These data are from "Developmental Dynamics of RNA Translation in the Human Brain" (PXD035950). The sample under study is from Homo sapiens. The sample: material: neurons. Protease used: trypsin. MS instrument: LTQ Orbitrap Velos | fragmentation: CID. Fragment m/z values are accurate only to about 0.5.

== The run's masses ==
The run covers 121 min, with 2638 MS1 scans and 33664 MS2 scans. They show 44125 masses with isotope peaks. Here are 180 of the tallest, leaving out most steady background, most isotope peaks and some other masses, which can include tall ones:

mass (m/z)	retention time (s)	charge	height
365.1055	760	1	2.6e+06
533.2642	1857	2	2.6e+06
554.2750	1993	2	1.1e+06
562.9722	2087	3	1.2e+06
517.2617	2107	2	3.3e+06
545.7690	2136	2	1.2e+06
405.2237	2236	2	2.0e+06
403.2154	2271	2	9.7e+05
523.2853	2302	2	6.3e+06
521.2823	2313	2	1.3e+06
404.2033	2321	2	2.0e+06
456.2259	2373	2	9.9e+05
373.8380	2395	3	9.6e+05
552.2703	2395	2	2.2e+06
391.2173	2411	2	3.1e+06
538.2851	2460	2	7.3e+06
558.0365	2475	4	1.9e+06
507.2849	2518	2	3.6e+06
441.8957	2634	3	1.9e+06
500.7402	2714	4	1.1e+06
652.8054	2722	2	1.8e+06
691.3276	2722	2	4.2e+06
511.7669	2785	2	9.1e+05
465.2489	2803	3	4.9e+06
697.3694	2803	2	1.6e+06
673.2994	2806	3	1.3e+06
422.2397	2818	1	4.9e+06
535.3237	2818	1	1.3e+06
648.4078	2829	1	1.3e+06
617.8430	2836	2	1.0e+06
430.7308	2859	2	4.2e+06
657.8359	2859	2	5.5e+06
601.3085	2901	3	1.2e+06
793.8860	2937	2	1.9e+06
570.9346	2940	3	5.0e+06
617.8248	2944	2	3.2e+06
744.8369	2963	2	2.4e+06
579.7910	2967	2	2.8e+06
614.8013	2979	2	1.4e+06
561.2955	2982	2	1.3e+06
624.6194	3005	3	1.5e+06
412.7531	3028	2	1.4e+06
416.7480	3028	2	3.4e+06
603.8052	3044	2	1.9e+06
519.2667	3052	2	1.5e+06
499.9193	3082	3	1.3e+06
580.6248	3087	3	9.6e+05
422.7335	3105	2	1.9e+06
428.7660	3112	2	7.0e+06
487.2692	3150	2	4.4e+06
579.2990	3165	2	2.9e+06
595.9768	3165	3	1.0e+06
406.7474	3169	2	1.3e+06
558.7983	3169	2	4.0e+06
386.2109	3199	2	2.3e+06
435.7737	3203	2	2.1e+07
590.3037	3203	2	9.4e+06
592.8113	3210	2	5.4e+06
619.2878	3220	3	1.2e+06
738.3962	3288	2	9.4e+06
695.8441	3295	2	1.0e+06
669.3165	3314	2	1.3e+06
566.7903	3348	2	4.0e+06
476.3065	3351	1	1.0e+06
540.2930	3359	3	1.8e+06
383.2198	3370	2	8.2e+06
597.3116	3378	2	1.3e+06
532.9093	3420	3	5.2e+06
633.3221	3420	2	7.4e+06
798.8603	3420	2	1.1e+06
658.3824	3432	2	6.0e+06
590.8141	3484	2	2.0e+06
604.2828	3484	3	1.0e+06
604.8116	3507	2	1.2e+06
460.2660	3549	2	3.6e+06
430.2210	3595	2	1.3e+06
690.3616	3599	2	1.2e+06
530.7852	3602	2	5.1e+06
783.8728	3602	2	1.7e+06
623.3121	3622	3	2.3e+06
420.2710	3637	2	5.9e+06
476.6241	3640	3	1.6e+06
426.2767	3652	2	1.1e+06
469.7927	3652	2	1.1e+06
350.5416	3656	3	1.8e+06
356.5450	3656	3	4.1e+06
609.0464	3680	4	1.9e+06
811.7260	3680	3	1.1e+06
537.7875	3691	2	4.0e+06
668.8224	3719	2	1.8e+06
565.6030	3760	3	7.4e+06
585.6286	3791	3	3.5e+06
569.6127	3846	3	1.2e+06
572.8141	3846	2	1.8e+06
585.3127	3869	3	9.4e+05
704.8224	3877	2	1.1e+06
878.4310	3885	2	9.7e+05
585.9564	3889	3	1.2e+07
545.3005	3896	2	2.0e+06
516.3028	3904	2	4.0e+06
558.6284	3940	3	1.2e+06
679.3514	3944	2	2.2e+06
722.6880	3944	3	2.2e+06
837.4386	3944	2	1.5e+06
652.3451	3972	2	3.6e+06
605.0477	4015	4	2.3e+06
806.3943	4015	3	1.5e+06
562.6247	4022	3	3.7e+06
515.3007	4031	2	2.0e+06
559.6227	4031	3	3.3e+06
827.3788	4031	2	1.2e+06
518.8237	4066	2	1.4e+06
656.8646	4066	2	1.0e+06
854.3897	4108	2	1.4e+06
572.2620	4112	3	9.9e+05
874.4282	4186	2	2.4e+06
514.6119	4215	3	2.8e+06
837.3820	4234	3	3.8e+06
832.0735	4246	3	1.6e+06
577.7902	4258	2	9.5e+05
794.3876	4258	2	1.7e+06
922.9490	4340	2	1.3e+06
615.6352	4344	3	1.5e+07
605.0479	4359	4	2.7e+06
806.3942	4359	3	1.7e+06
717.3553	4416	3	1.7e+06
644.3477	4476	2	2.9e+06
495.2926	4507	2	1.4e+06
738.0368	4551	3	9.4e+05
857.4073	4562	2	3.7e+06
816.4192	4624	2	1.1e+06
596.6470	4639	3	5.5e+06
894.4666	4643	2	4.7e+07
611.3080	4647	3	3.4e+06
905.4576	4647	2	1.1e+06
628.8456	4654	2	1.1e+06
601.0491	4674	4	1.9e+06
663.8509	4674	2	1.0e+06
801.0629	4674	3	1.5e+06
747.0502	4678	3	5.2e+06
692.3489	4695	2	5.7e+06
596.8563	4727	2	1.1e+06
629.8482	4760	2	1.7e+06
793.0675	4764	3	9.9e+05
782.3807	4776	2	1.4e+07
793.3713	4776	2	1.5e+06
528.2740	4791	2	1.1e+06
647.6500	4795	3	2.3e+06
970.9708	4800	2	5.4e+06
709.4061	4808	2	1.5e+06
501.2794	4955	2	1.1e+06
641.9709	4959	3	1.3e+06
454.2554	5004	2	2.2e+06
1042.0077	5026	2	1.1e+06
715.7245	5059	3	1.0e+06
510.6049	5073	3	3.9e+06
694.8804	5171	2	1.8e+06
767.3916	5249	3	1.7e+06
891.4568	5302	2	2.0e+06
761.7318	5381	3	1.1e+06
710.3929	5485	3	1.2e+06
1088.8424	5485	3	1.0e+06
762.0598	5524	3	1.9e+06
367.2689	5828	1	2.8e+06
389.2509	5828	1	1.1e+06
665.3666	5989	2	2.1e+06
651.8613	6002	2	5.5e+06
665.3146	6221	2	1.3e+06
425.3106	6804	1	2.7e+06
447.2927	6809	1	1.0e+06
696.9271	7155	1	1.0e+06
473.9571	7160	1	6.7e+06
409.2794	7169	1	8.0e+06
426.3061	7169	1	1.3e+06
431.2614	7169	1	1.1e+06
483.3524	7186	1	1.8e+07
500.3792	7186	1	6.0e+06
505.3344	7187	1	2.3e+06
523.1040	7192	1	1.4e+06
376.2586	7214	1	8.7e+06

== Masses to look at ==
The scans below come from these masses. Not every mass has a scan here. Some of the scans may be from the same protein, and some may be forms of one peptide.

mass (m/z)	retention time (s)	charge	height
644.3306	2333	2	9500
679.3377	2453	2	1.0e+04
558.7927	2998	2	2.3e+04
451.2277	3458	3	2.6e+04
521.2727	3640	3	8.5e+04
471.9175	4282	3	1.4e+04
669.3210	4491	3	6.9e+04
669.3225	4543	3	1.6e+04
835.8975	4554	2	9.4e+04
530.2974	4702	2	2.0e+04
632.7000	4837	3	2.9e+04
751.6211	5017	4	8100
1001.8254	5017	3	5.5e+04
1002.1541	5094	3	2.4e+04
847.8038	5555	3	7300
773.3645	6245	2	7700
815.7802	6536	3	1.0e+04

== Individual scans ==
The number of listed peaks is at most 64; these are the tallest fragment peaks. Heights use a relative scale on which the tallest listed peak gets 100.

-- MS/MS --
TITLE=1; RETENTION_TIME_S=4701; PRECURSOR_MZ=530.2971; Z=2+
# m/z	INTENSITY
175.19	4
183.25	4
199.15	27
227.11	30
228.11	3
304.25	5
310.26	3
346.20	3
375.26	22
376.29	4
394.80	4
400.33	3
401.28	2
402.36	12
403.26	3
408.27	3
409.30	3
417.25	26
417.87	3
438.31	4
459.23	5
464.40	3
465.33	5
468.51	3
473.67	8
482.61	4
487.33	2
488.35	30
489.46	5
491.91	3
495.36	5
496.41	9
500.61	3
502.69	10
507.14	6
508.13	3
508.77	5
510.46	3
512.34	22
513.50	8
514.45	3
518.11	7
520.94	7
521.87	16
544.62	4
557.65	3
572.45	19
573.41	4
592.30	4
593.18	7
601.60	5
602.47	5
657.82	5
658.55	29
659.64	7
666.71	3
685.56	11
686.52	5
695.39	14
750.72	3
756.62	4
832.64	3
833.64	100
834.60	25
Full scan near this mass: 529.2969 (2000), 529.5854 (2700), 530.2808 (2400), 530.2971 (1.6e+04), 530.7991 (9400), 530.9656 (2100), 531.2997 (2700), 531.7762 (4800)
Proposed peptide: LMVDLLAER
Chance of being right: 0.99
Source protein: Olfactory receptor 4P4 (OR4P4, Q8NGL7)
Marked peaks: y_1 = 175.19, b_2-H2O = 227.11, y_2 = 304.25, y_3 = 375.26, y_3 iso1 = 376.29, y_4 = 488.35, y_4 iso1 = 489.46, b_5 = 572.45, b_5 iso1 = 573.41, b_6 = 685.56, b_6 iso1 = 686.52, b_7 = 756.62

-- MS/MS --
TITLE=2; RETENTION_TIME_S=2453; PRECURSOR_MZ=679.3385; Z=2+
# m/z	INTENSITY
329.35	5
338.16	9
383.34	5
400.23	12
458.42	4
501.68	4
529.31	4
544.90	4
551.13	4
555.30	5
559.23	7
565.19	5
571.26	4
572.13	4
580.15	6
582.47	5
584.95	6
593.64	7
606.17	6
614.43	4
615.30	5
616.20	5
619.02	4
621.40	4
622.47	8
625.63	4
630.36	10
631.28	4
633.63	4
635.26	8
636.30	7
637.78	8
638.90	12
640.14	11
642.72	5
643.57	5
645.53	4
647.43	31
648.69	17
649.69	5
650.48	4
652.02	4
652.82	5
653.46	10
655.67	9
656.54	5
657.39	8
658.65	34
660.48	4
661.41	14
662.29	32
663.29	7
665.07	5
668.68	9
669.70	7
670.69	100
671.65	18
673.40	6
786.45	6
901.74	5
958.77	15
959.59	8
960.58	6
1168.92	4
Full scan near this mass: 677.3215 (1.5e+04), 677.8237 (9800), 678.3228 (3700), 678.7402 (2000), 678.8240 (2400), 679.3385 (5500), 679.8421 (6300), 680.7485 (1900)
Proposed peptide: QATVGDINTERPG
Chance of being right: 0.99
Source protein: Acyl-CoA-binding protein (DBI, P07108)
Marked peaks: y_3 = 329.35, b_4-NH3 = 383.34, b_4 = 400.23, y_4 = 458.42, b_6-NH3 = 555.30, y_5 = 559.23, a_7 = 657.39, precursor-H2O(2+) = 670.69, y_6 = 673.40, y_7 = 786.45

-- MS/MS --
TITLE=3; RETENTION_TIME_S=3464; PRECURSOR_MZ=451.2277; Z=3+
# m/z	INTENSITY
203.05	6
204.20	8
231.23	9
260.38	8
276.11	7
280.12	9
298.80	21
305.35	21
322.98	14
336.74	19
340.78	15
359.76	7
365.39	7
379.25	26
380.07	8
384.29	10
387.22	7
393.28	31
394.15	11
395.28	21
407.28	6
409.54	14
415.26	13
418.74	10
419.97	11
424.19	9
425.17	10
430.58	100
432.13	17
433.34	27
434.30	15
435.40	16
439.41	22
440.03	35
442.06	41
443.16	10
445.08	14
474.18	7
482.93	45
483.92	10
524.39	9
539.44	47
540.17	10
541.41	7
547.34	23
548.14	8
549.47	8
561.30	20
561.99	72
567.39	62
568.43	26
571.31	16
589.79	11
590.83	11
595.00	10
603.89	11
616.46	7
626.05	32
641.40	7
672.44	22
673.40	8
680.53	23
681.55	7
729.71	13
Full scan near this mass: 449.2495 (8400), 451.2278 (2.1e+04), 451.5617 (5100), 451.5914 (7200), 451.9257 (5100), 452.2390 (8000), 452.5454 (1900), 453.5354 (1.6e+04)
Proposed peptide: TERPGMLDFTGK
Chance of being right: 0.99
Source protein: Acyl-CoA-binding protein (DBI, P07108)
Marked peaks: y_2 = 204.20, b_2 = 231.23, y_3 = 305.35, b_6(2+) = 336.74, y_6(2+) = 340.78, b_3 = 387.22, b_7(2+) = 393.28, b_8-H2O(2+) = 442.06, b_9(2+) or b_5-NH3 = 524.39, y_5 = 567.39, y_5 iso1 = 568.43, y_11(2+) = 626.05, b_6 = 672.44, b_6 iso1 = 673.40, y_6 = 680.53, y_6 iso1 = 681.55

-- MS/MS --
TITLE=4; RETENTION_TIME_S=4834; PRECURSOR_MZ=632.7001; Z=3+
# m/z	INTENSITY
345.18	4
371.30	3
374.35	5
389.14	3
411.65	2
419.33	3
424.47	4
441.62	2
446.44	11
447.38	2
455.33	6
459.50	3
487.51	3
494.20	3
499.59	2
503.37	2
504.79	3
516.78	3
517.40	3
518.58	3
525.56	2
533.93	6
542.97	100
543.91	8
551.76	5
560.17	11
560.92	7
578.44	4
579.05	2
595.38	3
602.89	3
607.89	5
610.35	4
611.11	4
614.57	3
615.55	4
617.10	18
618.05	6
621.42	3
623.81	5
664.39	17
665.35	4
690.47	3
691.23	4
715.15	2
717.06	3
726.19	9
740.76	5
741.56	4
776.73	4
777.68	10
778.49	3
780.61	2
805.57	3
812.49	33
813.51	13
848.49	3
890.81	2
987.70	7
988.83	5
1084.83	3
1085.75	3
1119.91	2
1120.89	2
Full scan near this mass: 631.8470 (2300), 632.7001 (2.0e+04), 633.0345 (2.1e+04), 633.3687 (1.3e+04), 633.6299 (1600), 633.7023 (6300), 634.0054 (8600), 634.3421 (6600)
Proposed peptide: KPVVSTEAPPIIFATPTK
Chance of being right: 0.99
Source protein: Cytochrome c oxidase subunit 7A2-like, mitochondrial (COX7A2L, O14548)
Marked peaks: y_3 = 345.18, b_4 = 424.47, y_4 or b_9-H2O(2+) = 446.44, y_5 = 517.40, y_10(2+) = 542.97, b_11(2+) = 560.17, y_11(2+) = 578.44, b_12(2+) = 617.10, y_6 = 664.39, y_6 iso1 = 665.35, b_14(2+) = 726.19, y_7 or y_15-H2O(2+) = 777.68, b_8 = 812.49, b_8 iso1 = 813.51, y_9 = 987.70, y_9 iso1 = 988.83, y_10 = 1084.83, y_10 iso1 = 1085.75

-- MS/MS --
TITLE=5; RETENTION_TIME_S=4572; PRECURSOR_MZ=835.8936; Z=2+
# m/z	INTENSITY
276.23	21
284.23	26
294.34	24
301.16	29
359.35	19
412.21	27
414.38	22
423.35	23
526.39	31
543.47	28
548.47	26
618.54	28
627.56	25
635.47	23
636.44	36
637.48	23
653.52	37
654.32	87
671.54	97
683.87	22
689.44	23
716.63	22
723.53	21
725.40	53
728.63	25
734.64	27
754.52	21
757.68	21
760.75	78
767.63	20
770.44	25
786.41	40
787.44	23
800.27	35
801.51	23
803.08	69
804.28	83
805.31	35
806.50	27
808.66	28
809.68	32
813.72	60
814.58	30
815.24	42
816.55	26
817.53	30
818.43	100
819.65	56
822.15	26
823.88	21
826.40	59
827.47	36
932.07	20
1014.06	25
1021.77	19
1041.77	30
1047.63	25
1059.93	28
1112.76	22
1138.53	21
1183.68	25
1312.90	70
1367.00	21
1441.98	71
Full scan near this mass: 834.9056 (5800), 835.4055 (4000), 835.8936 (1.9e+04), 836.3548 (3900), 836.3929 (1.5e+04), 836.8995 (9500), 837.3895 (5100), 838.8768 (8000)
Proposed peptide: not identified

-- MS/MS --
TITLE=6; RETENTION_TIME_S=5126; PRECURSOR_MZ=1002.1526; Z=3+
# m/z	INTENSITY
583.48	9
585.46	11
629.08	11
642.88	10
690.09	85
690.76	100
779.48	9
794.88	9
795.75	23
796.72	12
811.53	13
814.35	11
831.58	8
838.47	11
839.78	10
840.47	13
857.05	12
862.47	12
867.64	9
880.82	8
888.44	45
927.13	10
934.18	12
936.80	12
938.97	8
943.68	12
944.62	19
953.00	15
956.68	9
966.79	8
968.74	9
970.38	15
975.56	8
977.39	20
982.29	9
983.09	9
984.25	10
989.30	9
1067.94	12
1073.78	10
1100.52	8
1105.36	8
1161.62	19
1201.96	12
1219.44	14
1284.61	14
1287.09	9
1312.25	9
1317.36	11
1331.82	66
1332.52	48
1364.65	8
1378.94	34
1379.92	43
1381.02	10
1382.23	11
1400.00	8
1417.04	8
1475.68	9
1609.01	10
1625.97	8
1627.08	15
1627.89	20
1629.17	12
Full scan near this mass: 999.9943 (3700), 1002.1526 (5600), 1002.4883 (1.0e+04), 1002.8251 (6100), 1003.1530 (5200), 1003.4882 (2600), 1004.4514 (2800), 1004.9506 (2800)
Proposed peptide: no peptide assigned

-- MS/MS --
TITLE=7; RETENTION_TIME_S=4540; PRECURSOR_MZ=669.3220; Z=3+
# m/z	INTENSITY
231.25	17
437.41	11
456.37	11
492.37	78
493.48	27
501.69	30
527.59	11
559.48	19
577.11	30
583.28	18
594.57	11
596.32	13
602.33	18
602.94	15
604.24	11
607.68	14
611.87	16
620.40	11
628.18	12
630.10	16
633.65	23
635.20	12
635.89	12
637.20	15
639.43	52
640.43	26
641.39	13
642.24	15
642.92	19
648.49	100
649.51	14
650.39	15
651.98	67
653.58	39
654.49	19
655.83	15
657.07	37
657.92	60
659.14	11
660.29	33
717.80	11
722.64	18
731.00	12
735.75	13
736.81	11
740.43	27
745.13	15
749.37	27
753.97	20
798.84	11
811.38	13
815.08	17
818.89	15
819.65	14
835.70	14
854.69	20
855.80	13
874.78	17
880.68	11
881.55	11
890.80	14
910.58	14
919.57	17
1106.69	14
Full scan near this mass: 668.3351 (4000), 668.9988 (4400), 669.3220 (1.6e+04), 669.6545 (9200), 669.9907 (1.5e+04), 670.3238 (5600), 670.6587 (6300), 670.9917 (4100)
Proposed peptide: LKQMFGNADM[Oxidation]NTFPTFK
Chance of being right: 0.75
Could also be: LKQM[Oxidation]FGNADMNTFPTFK, 0.25
The peaks do not settle the modification site.
Source protein: ATP synthase peripheral stalk subunit F6, mitochondrial (ATP5PF, P18859)
Marked peaks, taking the likeliest candidate: y_4 = 492.37, y_4 iso1 = 493.48, b_10(2+) = 577.11, y_10(2+) = 594.57, y_5 = 639.43, y_5 iso1 = 640.43, b_5 = 648.49, b_5 iso1 = 649.51, y_6 = 740.43, y_14(2+) = 818.89, y_7 = 854.69, y_7 iso1 = 855.80

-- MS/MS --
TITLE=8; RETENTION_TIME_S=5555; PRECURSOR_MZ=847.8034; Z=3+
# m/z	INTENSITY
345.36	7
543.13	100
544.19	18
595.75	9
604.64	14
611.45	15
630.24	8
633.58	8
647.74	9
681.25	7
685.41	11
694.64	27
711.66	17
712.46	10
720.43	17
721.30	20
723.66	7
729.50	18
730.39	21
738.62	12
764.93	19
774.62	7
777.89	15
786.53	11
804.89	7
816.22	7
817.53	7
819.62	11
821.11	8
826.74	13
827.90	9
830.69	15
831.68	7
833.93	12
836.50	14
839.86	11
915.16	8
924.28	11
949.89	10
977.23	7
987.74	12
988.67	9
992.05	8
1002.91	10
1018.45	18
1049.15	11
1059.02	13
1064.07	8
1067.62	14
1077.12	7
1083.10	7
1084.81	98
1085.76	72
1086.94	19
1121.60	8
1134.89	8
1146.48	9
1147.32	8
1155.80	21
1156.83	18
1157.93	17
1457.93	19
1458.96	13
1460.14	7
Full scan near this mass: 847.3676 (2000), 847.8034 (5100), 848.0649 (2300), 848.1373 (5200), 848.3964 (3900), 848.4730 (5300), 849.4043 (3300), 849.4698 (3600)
Against scan 4, the neutral mass is about 645.31 Da heavier. Recurring here: scan 4's y_3, y_9, y_10 and y_10(2+). Shifted by that mass: that scan's b_8 to 1457.93 (b_14 here).
Proposed peptide: YSPQGLKPVVSTEAPPIIFATPTK
Chance of being right: 0.90
Source protein: Cytochrome c oxidase subunit 7A2-like, mitochondrial (COX7A2L, O14548)
Marked peaks: y_3 = 345.36, y_10(2+) = 543.13, b_14(2+) = 729.50, y_22(3+) = 764.93, b_7 = 774.62, y_15(2+) = 786.53, b_16-H2O(2+) = 817.53, b_16(2+) = 826.74, y_9 = 987.74, y_9 iso1 = 988.67, y_10 = 1084.81, y_10 iso1 = 1085.76, y_22(2+) = 1146.48, y_11 = 1155.80, b_14 = 1457.93, b_14 iso1 = 1458.96

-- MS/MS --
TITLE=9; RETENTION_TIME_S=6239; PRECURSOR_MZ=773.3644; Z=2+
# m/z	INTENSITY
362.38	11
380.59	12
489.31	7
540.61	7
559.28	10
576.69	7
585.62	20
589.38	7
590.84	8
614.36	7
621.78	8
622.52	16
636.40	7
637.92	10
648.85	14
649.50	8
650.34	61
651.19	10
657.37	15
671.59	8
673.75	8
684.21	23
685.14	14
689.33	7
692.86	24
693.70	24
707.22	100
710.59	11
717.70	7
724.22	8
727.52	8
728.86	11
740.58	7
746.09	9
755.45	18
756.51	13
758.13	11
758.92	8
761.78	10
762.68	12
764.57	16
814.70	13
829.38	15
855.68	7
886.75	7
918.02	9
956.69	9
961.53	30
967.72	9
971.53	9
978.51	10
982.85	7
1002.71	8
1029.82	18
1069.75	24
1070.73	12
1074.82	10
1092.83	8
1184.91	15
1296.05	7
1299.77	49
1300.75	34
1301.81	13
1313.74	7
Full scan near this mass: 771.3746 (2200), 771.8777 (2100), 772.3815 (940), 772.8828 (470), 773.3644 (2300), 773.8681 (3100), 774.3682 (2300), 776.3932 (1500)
Proposed peptide: AVDWIFSHIDDLD
Chance of being right: 0.99
Source protein: Ubiquitin carboxyl-terminal hydrolase 5 (USP5, P45974)
Marked peaks: y_3 = 362.38, b_5 = 585.62, b_11(2+) = 650.34, b_12(2+) = 707.22, y_6 = 727.52, precursor-H2O(2+) = 764.57, y_7 = 814.70, b_8 = 956.69, y_8 = 961.53, b_9 = 1069.75, b_9 iso1 = 1070.73, y_9 = 1074.82, b_10 = 1184.91, b_11 = 1299.77, b_11 iso1 = 1300.75

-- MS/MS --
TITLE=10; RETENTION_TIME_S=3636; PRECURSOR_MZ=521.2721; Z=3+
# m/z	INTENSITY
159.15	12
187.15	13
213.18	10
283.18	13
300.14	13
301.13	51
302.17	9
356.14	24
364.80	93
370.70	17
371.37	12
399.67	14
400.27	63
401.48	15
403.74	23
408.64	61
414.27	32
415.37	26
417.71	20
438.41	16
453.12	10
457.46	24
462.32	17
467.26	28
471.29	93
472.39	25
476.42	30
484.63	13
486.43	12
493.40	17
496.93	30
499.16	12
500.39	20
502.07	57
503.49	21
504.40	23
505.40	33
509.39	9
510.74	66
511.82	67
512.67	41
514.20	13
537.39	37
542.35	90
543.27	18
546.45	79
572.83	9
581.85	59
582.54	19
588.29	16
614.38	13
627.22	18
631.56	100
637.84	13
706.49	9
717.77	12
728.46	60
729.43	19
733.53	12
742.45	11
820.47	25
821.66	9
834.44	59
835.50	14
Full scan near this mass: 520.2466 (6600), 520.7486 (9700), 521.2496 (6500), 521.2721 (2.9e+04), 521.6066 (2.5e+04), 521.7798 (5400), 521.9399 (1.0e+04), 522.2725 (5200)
Proposed peptide: GYKDSPSVWAAVPGK
Chance of being right: 0.99
Source protein: Profilin-1 (PFN1, P07737)
Marked peaks: imm(W) = 159.15, y_2-NH3 = 187.15, y_3-H2O = 283.18, y_3 = 301.13, y_7(2+) = 364.80, y_4 = 400.27, y_8(2+) = 414.27, b_8(2+) = 417.71, y_5 = 471.29, y_5 iso1 = 472.39, b_9(2+) = 510.74, b_10-H2O(2+) = 537.39, y_6 = 542.35, y_6 iso1 = 543.27, b_10(2+) = 546.45, b_11-H2O(2+) = 572.83, b_11(2+) = 581.85, b_12(2+) = 631.56, y_7 = 728.46, y_7 iso1 = 729.43, b_8 = 834.44, b_8 iso1 = 835.50

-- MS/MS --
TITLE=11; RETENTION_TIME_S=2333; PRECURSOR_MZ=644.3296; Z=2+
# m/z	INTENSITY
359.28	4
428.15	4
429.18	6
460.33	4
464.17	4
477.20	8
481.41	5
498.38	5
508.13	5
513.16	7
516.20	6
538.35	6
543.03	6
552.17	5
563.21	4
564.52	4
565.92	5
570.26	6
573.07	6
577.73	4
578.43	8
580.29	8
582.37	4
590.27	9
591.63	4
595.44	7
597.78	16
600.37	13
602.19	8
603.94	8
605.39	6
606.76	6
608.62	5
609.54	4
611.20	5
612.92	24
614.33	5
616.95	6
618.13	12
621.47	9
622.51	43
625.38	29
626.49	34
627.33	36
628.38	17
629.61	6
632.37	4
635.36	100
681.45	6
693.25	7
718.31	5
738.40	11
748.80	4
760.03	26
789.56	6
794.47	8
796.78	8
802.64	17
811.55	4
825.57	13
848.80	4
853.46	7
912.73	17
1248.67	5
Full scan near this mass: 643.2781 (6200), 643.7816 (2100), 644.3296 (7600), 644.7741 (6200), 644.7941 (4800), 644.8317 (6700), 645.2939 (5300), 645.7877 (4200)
Proposed peptide: QKLEAQLTENN
Chance of being right: 0.99
Source protein: Prefoldin subunit 6 (PFDN6, O15212)
Marked peaks: y_4 = 477.20, b_4-H2O = 481.41, b_5 = 570.26, b_10(2+) = 578.43, y_10(2+) = 580.29, y_5 = 590.27, precursor-H2O(2+) = 635.36, b_6-NH3 = 681.45, y_6 = 718.31, b_7-NH3 = 794.47, b_7 = 811.55, b_8 = 912.73

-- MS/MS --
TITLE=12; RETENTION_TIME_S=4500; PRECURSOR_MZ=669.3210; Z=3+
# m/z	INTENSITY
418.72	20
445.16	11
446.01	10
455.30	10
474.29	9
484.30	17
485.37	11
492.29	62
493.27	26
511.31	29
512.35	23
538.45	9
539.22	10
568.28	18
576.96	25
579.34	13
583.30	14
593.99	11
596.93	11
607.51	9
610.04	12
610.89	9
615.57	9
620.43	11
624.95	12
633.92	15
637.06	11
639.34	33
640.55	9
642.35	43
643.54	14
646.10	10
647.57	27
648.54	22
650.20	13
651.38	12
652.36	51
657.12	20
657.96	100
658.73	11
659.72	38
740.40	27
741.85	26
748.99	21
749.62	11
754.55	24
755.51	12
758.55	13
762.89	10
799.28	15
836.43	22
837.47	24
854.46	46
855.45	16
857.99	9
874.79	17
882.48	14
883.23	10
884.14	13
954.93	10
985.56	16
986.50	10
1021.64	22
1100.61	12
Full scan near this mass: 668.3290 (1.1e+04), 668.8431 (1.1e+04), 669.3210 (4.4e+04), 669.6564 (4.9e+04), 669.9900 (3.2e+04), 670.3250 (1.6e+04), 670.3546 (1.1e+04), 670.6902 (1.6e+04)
Proposed peptide: LKQM[Oxidation]FGNADMNTFPTFK
Chance of being right: 0.95
Source protein: ATP synthase peripheral stalk subunit F6, mitochondrial (ATP5PF, P18859)
Marked peaks: y_4-H2O = 474.29, y_4 = 492.29, b_9(2+) = 511.31, b_10(2+) = 576.96, b_11(2+) = 633.92, y_5 = 639.34, y_6 = 740.40, y_7-H2O = 836.43, y_7 = 854.46, y_7 iso1 = 855.45, y_8 = 985.56, y_8 iso1 = 986.50

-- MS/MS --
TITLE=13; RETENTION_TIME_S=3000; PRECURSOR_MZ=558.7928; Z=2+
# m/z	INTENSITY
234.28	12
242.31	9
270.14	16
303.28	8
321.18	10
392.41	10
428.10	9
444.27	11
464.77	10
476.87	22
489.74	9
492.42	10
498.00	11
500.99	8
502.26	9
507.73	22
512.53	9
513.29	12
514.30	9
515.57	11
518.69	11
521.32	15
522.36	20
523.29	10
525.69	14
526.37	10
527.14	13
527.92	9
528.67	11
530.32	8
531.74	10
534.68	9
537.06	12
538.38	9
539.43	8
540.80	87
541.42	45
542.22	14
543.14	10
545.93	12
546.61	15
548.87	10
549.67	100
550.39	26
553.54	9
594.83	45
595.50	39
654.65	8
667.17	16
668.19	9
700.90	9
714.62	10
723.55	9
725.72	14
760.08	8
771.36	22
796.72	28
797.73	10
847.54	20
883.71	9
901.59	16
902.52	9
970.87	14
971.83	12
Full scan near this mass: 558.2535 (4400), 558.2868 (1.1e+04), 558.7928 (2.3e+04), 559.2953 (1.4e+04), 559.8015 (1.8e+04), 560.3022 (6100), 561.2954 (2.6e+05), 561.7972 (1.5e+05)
Proposed peptide: RIPWTAASSQ
Chance of being right: 0.95
Source protein: SRA stem-loop-interacting RNA-binding protein, mitochondrial (SLIRP, Q9GZT3)
Marked peaks: y_2 = 234.28, a_2 = 242.31, y_3 = 321.18, y_4 = 392.41, precursor-H2O(2+) = 549.67, b_4 = 553.54, b_5 = 654.65, b_6 = 725.72, b_7 = 796.72, b_7 iso1 = 797.73, y_8 = 847.54, b_8 = 883.71, b_9 = 970.87

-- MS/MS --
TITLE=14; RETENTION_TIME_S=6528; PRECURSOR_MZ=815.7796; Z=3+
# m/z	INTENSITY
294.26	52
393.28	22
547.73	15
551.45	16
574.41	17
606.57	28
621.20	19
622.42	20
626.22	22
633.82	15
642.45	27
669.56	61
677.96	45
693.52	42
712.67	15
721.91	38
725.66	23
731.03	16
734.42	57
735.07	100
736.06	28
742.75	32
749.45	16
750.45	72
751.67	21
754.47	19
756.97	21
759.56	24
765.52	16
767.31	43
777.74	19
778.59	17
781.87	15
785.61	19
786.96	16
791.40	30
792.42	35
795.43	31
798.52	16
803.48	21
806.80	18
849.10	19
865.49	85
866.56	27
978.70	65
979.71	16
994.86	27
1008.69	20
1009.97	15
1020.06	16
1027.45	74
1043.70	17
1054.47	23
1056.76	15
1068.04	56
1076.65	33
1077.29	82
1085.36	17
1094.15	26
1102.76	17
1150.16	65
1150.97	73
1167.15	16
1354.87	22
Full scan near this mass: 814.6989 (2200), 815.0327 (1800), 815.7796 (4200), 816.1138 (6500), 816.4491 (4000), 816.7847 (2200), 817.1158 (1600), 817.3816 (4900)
Proposed peptide: LTENNIVKEELALLDGSNVVFK
Chance of being right: 0.99
Source protein: Prefoldin subunit 6 (PFDN6, O15212)
Marked peaks: y_2 = 294.26, y_3 = 393.28, y_5 = 606.57, b_11(2+) = 642.45, b_12(2+) = 677.96, y_6 = 693.52, b_13-H2O(2+) = 725.66, b_13(2+) = 734.42, y_7 = 750.45, y_14(2+) = 767.31, b_14(2+) = 791.40, y_8 = 865.49, y_8 iso1 = 866.56, y_9 = 978.70, y_9 iso1 = 979.71, y_18(2+) = 994.86, b_19(2+) = 1027.45, b_20(2+) = 1076.65, b_21(2+) = 1150.16, b_12 = 1354.87

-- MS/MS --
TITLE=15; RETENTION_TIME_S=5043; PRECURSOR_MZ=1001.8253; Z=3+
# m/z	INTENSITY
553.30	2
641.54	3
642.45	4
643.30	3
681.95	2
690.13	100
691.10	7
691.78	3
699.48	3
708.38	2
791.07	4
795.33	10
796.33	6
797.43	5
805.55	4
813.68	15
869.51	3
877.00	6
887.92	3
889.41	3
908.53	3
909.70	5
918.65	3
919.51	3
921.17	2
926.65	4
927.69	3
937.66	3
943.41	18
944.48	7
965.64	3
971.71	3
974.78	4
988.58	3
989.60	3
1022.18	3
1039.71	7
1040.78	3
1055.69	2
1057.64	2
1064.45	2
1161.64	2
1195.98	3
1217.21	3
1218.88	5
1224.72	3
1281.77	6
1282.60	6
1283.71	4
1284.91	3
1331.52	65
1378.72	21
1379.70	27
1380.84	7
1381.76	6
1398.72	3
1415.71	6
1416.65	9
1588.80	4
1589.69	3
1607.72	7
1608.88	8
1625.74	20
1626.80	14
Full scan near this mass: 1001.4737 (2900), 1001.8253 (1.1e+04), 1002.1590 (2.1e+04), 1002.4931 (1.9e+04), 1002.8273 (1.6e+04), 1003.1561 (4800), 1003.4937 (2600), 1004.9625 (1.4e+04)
Proposed peptide: ENVPENSRPATGYPLPPQIFNESQYR
Chance of being right: 0.99
Source protein: Adapter SH3BGRL (SH3BGRL, O75368)
Marked peaks: y_4 = 553.30, y_11(2+) = 690.13, b_13(2+) = 708.38, y_13(2+) = 795.33, b_15(2+) = 813.68, b_8-H2O = 908.53, y_7 = 943.41, y_7 iso1 = 944.48, y_18(2+) = 1039.71, y_10 = 1281.77, y_23(2+) = 1331.52, y_11 = 1378.72, b_13 = 1415.71, y_13 = 1588.80, y_13 iso1 = 1589.69, b_15 = 1625.74, b_15 iso1 = 1626.80

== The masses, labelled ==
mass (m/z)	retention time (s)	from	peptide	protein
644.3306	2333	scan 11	QKLEAQLTENN	PFDN6
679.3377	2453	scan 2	QATVGDINTERPG	DBI
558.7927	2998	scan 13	RIPWTAASSQ	SLIRP
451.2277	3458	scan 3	TERPGMLDFTGK	DBI
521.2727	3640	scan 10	GYKDSPSVWAAVPGK	PFN1
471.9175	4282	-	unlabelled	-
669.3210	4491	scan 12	LKQM[Oxidation]FGNADMNTFPTFK	ATP5PF
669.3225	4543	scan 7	LKQMFGNADM[Oxidation]NTFPTFK (site uncertain)	ATP5PF
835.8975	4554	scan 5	unlabelled	-
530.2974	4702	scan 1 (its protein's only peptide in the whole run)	LMVDLLAER	OR4P4 (rests on one peptide)
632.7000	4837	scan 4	KPVVSTEAPPIIFATPTK	COX7A2L
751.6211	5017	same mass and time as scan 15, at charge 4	ENVPENSRPATGYPLPPQIFNESQYR	SH3BGRL
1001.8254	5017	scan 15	ENVPENSRPATGYPLPPQIFNESQYR	SH3BGRL
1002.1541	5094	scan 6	unlabelled	-
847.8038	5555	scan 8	YSPQGLKPVVSTEAPPIIFATPTK	COX7A2L
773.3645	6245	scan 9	AVDWIFSHIDDLD	USP5
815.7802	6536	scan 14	LTENNIVKEELALLDGSNVVFK	PFDN6

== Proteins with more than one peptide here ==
- Scans 2 and 3: 2 peptides of Acyl-CoA-binding protein (DBI, P07108). These scans cover residues 34-53 of its 87 residues.
- Scans 4 and 8: 2 peptides of Cytochrome c oxidase subunit 7A2-like, mitochondrial (COX7A2L, O14548). These scans cover residues 21-44 of its 114 residues.
- Scans 11 and 14: 2 peptides of Prefoldin subunit 6 (PFDN6, O15212). These scans cover residues 31-58 of its 129 residues.